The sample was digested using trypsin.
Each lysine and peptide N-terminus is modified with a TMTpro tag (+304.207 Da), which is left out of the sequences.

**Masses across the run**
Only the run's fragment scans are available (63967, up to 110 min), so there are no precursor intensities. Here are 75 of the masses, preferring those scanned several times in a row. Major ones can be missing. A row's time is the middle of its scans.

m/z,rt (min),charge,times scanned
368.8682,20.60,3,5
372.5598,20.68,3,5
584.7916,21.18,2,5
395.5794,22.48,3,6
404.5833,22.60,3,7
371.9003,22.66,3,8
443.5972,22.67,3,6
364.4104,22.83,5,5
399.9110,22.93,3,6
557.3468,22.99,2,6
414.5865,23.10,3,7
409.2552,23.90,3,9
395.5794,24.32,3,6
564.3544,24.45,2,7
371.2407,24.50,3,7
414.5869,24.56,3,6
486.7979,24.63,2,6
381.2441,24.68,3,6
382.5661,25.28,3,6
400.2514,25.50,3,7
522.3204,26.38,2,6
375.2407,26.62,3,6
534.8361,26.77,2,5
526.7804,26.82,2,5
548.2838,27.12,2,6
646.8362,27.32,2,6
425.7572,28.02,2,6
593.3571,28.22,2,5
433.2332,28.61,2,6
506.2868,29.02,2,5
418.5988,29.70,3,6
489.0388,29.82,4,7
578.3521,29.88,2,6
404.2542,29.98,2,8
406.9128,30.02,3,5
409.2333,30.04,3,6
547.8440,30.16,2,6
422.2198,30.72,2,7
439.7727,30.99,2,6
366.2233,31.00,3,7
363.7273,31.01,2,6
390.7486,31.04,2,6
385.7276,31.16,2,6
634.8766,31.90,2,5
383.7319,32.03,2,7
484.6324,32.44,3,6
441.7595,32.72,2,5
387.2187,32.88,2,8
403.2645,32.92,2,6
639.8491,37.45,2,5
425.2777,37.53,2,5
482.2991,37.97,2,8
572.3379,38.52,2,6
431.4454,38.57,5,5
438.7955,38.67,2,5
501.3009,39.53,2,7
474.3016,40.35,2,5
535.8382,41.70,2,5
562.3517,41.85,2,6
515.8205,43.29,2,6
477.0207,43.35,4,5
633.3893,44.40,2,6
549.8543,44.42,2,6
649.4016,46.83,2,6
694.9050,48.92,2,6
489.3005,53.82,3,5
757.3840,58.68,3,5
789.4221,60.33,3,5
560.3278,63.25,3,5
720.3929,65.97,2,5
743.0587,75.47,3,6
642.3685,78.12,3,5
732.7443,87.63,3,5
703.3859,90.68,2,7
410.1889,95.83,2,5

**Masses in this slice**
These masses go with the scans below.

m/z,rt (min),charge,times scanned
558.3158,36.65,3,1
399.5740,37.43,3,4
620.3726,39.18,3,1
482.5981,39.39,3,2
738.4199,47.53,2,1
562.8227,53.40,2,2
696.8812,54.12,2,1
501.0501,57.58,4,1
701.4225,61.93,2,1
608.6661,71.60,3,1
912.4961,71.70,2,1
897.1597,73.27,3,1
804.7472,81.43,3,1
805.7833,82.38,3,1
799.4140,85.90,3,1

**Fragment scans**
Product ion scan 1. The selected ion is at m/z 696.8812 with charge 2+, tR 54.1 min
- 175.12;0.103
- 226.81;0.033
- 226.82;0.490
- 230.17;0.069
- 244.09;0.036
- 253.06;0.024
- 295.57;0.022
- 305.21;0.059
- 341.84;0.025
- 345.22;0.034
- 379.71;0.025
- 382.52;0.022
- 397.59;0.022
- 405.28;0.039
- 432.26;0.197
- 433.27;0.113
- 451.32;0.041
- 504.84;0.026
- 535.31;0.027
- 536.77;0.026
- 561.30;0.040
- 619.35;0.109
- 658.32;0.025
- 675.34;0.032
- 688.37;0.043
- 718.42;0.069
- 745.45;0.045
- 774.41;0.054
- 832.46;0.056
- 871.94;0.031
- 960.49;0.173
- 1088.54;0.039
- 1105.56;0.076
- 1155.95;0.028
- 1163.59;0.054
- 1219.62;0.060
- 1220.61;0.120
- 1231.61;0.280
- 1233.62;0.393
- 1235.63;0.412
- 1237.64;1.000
Hits:
1. QWVNESGIR (firm)
Marked peaks:
175.12 y1
345.22 y3
432.26 y4
561.30 y5
675.34 y6
774.41 y7
960.49 y8
433.27 b1
619.35 b2
718.42 b3
832.46 b4
1105.56 b7
658.32 y6-NH3
1088.54 b7-NH3
405.28 a1
688.37 precursor-NH3^2+
305.21 cleaved tag

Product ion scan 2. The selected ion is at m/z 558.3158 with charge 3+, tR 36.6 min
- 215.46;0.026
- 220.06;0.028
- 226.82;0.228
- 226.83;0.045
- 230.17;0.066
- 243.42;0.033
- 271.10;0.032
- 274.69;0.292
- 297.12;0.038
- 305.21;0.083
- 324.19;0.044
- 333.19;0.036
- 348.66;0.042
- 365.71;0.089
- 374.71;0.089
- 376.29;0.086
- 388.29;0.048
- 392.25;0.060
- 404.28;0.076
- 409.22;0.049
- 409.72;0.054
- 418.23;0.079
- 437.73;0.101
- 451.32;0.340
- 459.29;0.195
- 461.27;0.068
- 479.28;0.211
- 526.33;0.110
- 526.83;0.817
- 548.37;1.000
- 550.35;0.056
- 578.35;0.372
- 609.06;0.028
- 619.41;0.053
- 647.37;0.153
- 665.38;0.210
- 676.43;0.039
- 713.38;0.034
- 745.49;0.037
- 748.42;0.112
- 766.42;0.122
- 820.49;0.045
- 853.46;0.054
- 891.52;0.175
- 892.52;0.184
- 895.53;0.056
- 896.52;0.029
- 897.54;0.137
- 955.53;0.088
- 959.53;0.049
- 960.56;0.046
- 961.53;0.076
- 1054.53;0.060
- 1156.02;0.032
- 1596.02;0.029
Hits:
1. SSVSTSGSGAPK (firm)
Marked peaks:
451.32 y1
548.37 y2
274.69 y2^2+
619.41 y3
676.43 y4
820.49 y6
392.25 b1
479.28 b2
578.35 b3
665.38 b4
766.42 b5
853.46 b6
1054.53 b9
461.27 b2-H2O
647.37 b4-H2O
748.42 b5-H2O
550.35 a3
305.21 cleaved tag

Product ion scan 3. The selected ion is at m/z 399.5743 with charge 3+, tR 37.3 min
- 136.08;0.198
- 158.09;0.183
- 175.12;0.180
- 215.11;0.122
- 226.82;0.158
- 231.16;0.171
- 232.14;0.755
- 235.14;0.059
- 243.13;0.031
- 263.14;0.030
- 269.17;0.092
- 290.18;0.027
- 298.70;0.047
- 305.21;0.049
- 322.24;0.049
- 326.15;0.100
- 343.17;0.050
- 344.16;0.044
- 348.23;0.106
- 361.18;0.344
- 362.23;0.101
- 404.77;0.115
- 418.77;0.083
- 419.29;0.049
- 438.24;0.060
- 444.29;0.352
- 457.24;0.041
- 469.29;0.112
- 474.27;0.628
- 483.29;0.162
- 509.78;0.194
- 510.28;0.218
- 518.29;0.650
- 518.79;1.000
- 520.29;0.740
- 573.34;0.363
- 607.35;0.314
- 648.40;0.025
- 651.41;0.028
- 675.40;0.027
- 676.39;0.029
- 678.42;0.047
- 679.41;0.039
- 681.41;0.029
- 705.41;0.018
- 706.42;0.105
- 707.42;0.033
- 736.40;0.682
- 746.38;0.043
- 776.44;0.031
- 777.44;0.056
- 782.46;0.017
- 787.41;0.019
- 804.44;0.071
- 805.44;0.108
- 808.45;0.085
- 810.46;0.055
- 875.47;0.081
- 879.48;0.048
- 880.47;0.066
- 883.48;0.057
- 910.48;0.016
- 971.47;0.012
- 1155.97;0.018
Hits:
1. RYVIEGR (fair)
2. RYVLEGR (speculative)
The sequence fits with Ile and with Leu.
Marked peaks (best match):
175.12 y1
232.14 y2
361.18 y3
474.27 y4
573.34 y5
736.40 y6
231.16 b1^2+
362.23 b3^2+
418.77 b4^2+
483.29 b5^2+
158.09 y1-NH3
215.11 y2-NH3
343.17 y3-H2O
344.16 y3-NH3
457.24 y4-NH3
607.35 b2-NH3
706.42 b3-NH3
235.14 internal YV-CO
243.13 internal IE
263.14 internal YV
136.08 Imm-Y
305.21 cleaved tag

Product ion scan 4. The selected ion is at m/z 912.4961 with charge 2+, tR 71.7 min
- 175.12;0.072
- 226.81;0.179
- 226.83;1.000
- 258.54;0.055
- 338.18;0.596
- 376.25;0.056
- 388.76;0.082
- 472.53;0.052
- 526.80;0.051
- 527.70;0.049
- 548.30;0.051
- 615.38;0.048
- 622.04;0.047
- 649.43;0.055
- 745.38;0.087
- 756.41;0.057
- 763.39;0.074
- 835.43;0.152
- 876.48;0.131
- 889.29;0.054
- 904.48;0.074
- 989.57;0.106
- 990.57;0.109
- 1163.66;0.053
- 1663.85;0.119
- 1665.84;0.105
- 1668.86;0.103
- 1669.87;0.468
Hits:
1. NENTLLPATLDYR (firm)
Marked peaks:
175.12 y1
338.18 y2
835.43 y7
548.30 b2
763.39 b4
876.48 b5
989.57 b6
745.38 b4-H2O
990.57 b6 iso1

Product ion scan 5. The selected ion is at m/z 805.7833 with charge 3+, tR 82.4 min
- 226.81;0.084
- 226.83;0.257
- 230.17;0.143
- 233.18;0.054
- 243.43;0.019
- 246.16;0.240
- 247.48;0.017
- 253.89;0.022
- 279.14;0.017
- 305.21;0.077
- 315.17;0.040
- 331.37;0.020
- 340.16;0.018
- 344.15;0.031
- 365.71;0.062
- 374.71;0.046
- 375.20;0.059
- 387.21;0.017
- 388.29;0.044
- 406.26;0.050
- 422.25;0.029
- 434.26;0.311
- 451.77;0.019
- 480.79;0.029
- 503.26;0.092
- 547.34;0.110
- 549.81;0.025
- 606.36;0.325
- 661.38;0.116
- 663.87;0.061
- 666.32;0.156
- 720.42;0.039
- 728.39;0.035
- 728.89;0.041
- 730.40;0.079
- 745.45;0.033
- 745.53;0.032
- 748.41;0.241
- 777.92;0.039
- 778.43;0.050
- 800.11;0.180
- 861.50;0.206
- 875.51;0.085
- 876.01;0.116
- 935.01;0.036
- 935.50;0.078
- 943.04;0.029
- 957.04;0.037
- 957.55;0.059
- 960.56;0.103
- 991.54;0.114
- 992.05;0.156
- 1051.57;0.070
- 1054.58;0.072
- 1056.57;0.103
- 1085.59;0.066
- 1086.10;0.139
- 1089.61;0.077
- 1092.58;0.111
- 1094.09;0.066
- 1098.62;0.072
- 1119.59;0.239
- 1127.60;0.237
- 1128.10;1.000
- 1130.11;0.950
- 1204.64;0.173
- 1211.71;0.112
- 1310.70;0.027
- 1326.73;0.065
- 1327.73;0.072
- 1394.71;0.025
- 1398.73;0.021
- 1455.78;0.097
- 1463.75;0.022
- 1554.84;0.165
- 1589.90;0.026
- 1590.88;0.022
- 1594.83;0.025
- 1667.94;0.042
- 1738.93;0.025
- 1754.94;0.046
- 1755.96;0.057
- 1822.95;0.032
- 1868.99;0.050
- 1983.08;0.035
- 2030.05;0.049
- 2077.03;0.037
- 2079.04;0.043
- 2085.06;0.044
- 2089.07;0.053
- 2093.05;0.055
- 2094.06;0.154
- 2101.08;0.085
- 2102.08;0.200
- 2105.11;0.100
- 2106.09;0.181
Hits:
1. ELNSIVEDLKYQEAR (firm)
Marked peaks:
246.16 y2
375.20 y3
503.26 y4
666.32 y5
1098.62 y6
549.81 y6^2+
1211.71 y7
606.36 y7^2+
1326.73 y8
663.87 y8^2+
1455.78 y9
728.39 y9^2+
1554.84 y10
777.92 y10^2+
1667.94 y11
1754.94 y12
1868.99 y13
935.01 y13^2+
991.54 y14^2+
434.26 b1
547.34 b2
661.38 b3
748.41 b4
861.50 b5
960.56 b6
1089.61 b7
1204.64 b8
875.51 b10^2+
957.04 b11^2+
1085.59 b13^2+
730.40 b4-H2O
406.26 a1
720.42 a4
800.11 precursor-NH3^3+
315.17 internal LNS
344.15 internal VED
305.21 cleaved tag
728.89 y9^2+ iso1
778.43 y10^2+ iso1
876.01 b10^2+ iso1
935.50 y13^2+ iso1
957.55 b11^2+ iso1
992.05 y14^2+ iso1
1086.10 b13^2+ iso1
1327.73 y8 iso1
1755.96 y12 iso1

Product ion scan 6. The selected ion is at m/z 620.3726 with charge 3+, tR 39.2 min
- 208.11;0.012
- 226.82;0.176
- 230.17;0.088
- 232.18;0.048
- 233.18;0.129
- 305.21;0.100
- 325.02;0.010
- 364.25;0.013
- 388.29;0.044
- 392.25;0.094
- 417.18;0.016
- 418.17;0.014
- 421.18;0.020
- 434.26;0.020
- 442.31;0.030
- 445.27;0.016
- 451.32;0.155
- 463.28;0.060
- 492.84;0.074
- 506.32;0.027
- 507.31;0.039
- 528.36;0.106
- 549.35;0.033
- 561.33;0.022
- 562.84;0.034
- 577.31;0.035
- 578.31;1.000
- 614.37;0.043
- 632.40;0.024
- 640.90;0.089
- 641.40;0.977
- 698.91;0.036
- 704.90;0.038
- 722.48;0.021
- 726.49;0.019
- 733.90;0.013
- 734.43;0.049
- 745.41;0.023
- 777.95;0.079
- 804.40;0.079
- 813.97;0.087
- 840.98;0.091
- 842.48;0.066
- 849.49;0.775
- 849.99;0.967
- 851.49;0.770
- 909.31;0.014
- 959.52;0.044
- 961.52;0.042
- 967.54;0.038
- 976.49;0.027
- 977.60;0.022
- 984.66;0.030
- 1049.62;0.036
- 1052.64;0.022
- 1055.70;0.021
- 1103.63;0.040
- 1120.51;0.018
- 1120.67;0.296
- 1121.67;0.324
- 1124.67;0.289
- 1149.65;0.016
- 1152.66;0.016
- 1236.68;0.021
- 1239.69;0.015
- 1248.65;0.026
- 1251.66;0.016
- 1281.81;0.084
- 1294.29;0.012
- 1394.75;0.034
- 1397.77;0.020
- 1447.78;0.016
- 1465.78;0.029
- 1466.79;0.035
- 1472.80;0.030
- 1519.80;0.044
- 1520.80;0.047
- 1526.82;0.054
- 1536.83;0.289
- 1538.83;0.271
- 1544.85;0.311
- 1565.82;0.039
Hits:
1. SADPEATKK (firm)
Marked peaks:
451.32 y1
442.31 y2^2+
984.66 y3
492.84 y3^2+
1055.70 y4
528.36 y4^2+
1281.81 y6
641.40 y6^2+
698.91 y7^2+
734.43 y8^2+
392.25 b1
463.28 b2
578.31 b3
804.40 b5
976.49 b7
704.90 b8^2+
632.40 y6-H2O^2+
445.27 b2-H2O
364.25 a1
614.37 precursor-H2O^3+
305.21 cleaved tag

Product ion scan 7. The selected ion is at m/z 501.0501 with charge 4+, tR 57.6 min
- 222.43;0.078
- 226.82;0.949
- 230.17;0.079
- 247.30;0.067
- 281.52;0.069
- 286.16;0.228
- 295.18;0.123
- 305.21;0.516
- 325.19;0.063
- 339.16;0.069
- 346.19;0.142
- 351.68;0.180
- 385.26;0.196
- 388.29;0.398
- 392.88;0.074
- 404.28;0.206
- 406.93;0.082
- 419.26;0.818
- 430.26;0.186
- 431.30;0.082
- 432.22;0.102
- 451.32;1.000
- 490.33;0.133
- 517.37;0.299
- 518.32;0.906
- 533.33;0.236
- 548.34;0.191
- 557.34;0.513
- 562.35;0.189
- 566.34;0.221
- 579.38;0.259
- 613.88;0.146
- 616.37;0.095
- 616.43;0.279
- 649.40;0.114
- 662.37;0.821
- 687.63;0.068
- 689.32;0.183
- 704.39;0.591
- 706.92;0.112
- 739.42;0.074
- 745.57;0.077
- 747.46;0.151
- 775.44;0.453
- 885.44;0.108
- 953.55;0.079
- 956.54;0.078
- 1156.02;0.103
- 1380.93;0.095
Hits:
1. NVADALDKDK (firm)
Marked peaks:
451.32 y1
566.34 y2
557.34 y4^2+
613.88 y5^2+
649.40 y6^2+
706.92 y7^2+
419.26 b1
518.32 b2
704.39 b4
548.34 y2-H2O
490.33 a2
305.21 cleaved tag

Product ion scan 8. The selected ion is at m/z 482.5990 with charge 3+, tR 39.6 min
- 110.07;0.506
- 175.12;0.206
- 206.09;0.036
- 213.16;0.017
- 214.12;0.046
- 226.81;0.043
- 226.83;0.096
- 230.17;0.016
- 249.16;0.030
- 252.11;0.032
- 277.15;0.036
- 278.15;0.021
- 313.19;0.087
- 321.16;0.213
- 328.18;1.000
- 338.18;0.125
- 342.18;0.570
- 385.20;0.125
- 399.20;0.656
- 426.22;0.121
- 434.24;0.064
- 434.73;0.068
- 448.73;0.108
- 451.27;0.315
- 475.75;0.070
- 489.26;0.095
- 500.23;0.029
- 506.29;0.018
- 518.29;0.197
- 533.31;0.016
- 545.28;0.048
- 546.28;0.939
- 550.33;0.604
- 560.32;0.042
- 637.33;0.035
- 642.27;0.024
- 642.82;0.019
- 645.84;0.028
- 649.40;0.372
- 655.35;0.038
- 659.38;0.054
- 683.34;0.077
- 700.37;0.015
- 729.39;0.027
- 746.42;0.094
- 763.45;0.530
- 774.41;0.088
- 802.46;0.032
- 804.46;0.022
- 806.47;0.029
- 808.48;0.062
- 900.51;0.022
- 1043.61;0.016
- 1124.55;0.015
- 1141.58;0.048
Hits:
1. SN[-17.0265]GHNVVIYR (fair)
Marked peaks:
175.12 y1
338.18 y2
451.27 y3
550.33 y4
649.40 y5
763.45 y6
900.51 y7
489.26 b2
546.28 b3
683.34 b4
342.18 b4^2+
399.20 b5^2+
448.73 b6^2+
321.16 y2-NH3
434.24 y3-NH3
533.31 y4-NH3
746.42 y6-NH3
518.29 a3
655.35 a4
213.16 internal VI
214.12 internal NV
249.16 internal IY-CO
252.11 internal HN
277.15 internal IY
313.19 internal NVV
110.07 Imm-H

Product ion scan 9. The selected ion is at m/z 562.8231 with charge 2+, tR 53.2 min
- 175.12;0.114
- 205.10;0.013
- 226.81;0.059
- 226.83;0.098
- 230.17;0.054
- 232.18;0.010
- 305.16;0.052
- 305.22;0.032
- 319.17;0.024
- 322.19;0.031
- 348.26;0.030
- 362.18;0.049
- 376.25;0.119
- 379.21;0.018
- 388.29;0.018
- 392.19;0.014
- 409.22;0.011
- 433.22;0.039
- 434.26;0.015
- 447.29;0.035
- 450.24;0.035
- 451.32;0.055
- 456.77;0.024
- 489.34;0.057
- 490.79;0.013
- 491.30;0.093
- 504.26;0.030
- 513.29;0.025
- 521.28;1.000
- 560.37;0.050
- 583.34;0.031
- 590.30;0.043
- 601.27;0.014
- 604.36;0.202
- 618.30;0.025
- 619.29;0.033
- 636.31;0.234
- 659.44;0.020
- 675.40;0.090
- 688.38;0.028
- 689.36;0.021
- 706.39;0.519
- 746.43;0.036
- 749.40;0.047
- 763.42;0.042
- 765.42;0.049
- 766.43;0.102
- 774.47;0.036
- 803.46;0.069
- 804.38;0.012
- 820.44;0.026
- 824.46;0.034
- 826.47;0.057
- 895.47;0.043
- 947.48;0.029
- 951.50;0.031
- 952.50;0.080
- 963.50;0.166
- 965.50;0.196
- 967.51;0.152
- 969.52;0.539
Hits:
1. ALN[+0.9840]AAGFR (firm)
Marked peaks:
175.12 y1
322.19 y2
379.21 y3
450.24 y4
521.28 y5
636.31 y6
749.40 y7
376.25 b1
489.34 b2
604.36 b3
675.40 b4
746.43 b5
803.46 b6
305.16 y2-NH3
362.18 y3-NH3
433.22 y4-NH3
504.26 y5-NH3
619.29 y6-NH3
348.26 a1
205.10 internal GF
305.22 cleaved tag

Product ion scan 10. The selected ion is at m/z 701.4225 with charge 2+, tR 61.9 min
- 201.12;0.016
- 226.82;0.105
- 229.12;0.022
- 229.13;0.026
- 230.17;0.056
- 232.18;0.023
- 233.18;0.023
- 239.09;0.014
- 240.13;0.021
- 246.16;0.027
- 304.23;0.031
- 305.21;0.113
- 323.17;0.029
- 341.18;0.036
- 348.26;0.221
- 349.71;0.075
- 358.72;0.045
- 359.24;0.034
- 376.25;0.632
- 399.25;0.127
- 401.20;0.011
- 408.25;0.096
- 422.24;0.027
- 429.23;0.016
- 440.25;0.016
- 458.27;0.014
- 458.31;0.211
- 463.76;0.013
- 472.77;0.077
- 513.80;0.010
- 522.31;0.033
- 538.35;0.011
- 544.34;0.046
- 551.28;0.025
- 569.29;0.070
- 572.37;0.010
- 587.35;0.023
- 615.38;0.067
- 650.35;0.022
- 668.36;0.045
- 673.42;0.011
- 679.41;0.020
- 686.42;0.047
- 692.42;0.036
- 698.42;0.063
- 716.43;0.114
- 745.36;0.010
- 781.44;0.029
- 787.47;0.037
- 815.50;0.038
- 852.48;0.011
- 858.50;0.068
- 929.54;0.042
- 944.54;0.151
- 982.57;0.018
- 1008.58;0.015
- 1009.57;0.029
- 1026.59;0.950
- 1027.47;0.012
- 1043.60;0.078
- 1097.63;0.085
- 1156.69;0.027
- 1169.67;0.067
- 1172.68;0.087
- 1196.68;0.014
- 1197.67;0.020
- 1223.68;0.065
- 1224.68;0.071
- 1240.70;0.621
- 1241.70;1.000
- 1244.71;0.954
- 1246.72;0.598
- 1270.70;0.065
Hits:
1. APAATVEVLAR (firm)
Marked peaks:
246.16 y2
359.24 y3
458.31 y4
587.35 y5
686.42 y6
787.47 y7
858.50 y8
929.54 y9
1026.59 y10
513.80 y10^2+
376.25 b1
544.34 b3
615.38 b4
716.43 b5
815.50 b6
944.54 b7
1043.60 b8
1156.69 b9
229.13 y2-NH3
1008.58 y10-H2O
1009.57 y10-NH3
698.42 b5-H2O
348.26 a1
692.42 precursor-H2O^2+
240.13 internal PAA
341.18 internal PAAT
401.20 internal ATVE
429.23 internal TVEV
440.25 internal PAATV
569.29 internal PAATVE
305.21 cleaved tag

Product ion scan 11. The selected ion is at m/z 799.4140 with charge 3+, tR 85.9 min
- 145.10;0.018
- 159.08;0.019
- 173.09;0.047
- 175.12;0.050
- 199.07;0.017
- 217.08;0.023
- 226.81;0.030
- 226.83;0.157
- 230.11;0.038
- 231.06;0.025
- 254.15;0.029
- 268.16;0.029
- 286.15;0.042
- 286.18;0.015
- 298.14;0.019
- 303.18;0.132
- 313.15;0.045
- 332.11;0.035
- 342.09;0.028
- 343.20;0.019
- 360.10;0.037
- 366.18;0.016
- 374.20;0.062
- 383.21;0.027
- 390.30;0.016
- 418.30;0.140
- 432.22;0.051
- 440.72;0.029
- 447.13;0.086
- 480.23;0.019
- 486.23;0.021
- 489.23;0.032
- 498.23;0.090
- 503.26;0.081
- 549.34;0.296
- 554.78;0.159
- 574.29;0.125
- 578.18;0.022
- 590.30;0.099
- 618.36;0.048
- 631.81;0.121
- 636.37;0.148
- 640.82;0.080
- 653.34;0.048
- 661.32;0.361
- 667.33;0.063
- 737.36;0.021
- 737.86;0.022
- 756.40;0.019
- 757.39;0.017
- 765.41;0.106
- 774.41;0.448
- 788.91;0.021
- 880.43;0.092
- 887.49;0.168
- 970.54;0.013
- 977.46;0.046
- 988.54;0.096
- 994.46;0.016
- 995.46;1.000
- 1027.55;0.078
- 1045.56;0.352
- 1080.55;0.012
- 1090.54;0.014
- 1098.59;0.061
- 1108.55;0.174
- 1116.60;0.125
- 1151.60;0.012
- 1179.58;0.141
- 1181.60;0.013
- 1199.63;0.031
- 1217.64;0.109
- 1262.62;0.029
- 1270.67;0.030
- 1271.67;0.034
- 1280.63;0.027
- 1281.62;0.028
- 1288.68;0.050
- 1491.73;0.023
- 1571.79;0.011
Hits:
1. LMSEDDLATAGTILSAAEQR (firm)
Marked peaks:
175.12 y1
303.18 y2
432.22 y3
503.26 y4
574.29 y5
661.32 y6
774.41 y7
887.49 y8
988.54 y9
1045.56 y10
1116.60 y11
1217.64 y12
1288.68 y13
418.30 b1
549.34 b2
636.37 b3
765.41 b4
880.43 b5
995.46 b6
1108.55 b7
1179.58 b8
1280.63 b9
286.15 y2-NH3
486.23 y4-NH3
756.40 y7-H2O
757.39 y7-NH3
970.54 y9-H2O
1027.55 y10-H2O
1098.59 y11-H2O
1199.63 y12-H2O
1270.67 y13-H2O
618.36 b3-H2O
977.46 b6-H2O
1090.54 b7-H2O
1262.62 b9-H2O
1491.73 b12-H2O
390.30 a1
1080.55 a7
145.10 internal AT-CO
159.08 internal GT
173.09 internal AT
199.07 internal SE-H2O
217.08 internal SE
230.11 internal TAG
231.06 internal DD
268.16 internal LAT-H2O
286.18 internal LAT
332.11 internal SED
342.09 internal EDD-H2O
343.20 internal AGTI
360.10 internal EDD
447.13 internal SEDD
1271.67 y13-H2O iso1

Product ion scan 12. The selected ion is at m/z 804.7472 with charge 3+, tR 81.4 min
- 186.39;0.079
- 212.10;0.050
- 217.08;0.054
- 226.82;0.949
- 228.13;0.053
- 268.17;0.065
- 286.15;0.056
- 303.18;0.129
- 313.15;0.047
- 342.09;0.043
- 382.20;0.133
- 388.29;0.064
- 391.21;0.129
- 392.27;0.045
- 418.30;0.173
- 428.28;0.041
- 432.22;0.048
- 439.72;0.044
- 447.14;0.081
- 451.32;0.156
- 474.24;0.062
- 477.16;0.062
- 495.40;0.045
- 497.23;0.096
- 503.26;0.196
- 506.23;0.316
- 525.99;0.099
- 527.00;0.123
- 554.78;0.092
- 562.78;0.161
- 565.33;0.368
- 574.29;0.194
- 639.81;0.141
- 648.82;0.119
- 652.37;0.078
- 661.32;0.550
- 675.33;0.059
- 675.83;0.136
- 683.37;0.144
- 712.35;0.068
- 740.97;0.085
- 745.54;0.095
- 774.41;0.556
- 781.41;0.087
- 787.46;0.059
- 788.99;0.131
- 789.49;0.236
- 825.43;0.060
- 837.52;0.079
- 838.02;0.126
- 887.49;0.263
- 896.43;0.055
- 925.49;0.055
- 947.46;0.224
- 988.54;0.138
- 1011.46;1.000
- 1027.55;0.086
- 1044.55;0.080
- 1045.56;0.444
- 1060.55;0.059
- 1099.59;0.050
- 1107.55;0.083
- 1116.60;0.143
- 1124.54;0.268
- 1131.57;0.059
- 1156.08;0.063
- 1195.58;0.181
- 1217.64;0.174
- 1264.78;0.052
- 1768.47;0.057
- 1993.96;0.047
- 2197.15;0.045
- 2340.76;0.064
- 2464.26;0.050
Against scan 11, the neutral mass is about 16.00 Da heavier. Recurring here: that scan's y5, y6, y7, y8, y9, y10, y11 and y12. Shifted by that mass: that scan's b2 to 565.33, b3 to 652.37, b4 to 781.41, b5 to 896.43, b6 to 1011.46.
Hits:
1. LM[+15.9949]SEDDLATAGTILSAAEQR (firm)
Marked peaks:
303.18 y2
432.22 y3
503.26 y4
574.29 y5
661.32 y6
774.41 y7
887.49 y8
988.54 y9
1045.56 y10
1116.60 y11
1217.64 y12
418.30 b1
565.33 b2
652.37 b3
781.41 b4
896.43 b5
1011.46 b6
1124.54 b7
1195.58 b8
286.15 y2-NH3
1027.55 y10-H2O
947.46 b6-CH4SO
1060.55 b7-CH4SO
217.08 internal SE
447.14 internal SEDD

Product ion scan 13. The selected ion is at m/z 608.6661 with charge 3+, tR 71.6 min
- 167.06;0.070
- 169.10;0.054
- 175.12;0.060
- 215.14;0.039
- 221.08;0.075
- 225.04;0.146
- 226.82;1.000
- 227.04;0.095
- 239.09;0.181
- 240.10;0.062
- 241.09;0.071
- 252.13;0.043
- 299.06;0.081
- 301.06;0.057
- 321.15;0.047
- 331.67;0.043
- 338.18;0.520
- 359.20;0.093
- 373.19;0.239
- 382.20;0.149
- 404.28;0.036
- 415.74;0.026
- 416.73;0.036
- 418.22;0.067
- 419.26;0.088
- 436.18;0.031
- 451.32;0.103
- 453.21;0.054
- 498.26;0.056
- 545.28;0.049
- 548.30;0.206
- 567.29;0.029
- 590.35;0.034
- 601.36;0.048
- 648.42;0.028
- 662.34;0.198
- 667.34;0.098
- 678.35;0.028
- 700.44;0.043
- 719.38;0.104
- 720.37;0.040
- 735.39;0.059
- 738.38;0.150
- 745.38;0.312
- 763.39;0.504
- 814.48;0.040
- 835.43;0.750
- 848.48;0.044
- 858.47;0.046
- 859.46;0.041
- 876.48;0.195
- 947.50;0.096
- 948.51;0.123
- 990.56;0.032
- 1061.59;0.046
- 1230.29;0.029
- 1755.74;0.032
The same neutral mass as scan 4, at another charge and at about the same time. Recurring here: scan 4's b2, b4, b5, y1, y2 and y7.
Hits:
1. NENTLLPATLDYR (firm)
Marked peaks:
175.12 y1
338.18 y2
453.21 y3
667.34 y5
738.38 y6
835.43 y7
418.22 y7^2+
948.51 y8
1061.59 y9
419.26 b1
548.30 b2
662.34 b3
763.39 b4
876.48 b5
321.15 y2-NH3
436.18 y3-NH3
720.37 y6-H2O
745.38 b4-H2O
858.47 b5-H2O
735.39 a4
848.48 a5
169.10 internal PA
215.14 internal TL
498.26 internal PATLD

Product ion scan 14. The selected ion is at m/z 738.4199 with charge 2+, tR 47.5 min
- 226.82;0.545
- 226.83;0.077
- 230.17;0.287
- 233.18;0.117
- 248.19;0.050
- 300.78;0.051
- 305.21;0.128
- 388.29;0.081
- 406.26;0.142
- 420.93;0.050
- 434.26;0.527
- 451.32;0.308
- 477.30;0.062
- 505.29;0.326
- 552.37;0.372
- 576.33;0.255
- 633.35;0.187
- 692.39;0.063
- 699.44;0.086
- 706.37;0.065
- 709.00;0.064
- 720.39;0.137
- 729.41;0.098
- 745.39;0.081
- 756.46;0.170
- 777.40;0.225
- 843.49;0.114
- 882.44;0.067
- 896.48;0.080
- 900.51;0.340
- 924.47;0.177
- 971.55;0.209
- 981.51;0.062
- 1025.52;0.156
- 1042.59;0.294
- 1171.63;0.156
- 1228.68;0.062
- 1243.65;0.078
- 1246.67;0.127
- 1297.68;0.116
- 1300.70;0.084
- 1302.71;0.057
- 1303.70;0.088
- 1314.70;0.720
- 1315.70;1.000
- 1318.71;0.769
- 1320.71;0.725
Hits:
1. EAAGSGFTK (firm)
Marked peaks:
451.32 y1
552.37 y2
699.44 y3
756.46 y4
843.49 y5
900.51 y6
971.55 y7
1042.59 y8
434.26 b1
505.29 b2
576.33 b3
633.35 b4
720.39 b5
777.40 b6
924.47 b7
1025.52 b8
406.26 a1
477.30 a2
692.39 a5
896.48 a7
729.41 precursor-H2O^2+
305.21 cleaved tag

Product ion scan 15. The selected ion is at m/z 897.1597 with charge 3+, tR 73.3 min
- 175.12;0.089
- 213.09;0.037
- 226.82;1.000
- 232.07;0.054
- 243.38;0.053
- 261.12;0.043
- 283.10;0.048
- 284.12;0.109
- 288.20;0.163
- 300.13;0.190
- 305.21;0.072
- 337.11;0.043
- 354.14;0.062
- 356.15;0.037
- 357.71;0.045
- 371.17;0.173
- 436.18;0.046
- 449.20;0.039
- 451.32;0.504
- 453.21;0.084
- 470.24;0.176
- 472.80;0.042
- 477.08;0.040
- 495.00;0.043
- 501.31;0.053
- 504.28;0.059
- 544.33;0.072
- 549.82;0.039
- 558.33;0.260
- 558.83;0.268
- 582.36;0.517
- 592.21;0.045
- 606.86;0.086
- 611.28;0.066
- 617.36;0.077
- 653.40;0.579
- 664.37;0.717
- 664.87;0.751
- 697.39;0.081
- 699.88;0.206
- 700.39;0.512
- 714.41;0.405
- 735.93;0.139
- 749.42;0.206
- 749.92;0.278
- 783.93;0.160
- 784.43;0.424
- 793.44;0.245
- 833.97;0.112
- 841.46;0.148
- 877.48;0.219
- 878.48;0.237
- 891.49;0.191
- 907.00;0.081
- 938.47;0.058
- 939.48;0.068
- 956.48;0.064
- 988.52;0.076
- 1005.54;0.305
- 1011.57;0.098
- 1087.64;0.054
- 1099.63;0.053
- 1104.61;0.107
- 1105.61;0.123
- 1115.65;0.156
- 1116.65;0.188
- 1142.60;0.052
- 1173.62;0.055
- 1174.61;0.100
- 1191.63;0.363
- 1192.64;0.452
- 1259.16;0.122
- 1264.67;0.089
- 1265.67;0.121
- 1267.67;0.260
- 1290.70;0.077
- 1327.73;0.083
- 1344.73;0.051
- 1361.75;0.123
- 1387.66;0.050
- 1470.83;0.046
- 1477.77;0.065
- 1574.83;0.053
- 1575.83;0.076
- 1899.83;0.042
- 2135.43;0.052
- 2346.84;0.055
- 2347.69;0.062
Hits:
1. RLIEQGNPDAVSVQYPLSELR via the M+1 peak (firm)
Marked peaks:
175.12 y1
288.20 y2
504.28 y4
617.36 y5
714.41 y6
357.71 y6^2+
877.48 y7
1005.54 y8
1104.61 y9
1191.63 y10
1290.70 y11
1361.75 y12
472.80 b5^2+
501.31 b6^2+
1115.65 b7
558.33 b7^2+
606.86 b8^2+
1327.73 b9
664.37 b9^2+
699.88 b10^2+
749.42 b11^2+
697.39 y6-NH3
988.52 y8-NH3
1173.62 y10-H2O
1174.61 y10-NH3
1344.73 y12-NH3
549.82 b7-NH3^2+
783.93 b12-H2O^2+
784.43 b12-NH3^2+
833.97 b13-NH3^2+
284.12 internal PDA
300.13 internal QGN
305.21 cleaved tag
558.83 b7^2+ iso1
664.87 b9^2+ iso1
700.39 b10^2+ iso1
749.92 b11^2+ iso1
878.48 y7 iso1
1105.61 y9 iso1
1116.65 b7 iso1
1192.64 y10 iso1

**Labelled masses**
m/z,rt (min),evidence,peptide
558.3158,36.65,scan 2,SSVSTSGSGAPK
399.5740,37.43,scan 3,RYVIEGR (I or L uncertain)
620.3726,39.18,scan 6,SADPEATKK
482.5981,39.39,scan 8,SN[-17.0265]GHNVVIYR (uncertain)
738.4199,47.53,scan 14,EAAGSGFTK
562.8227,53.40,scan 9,ALN[+0.9840]AAGFR
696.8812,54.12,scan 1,QWVNESGIR
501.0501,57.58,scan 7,NVADALDKDK
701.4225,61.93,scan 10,APAATVEVLAR
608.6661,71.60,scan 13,NENTLLPATLDYR
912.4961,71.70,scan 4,NENTLLPATLDYR
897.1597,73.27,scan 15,RLIEQGNPDAVSVQYPLSELR via the M+1 peak
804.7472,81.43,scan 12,LM[+15.9949]SEDDLATAGTILSAAEQR
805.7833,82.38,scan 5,ELNSIVEDLKYQEAR
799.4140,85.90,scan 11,LMSEDDLATAGTILSAAEQR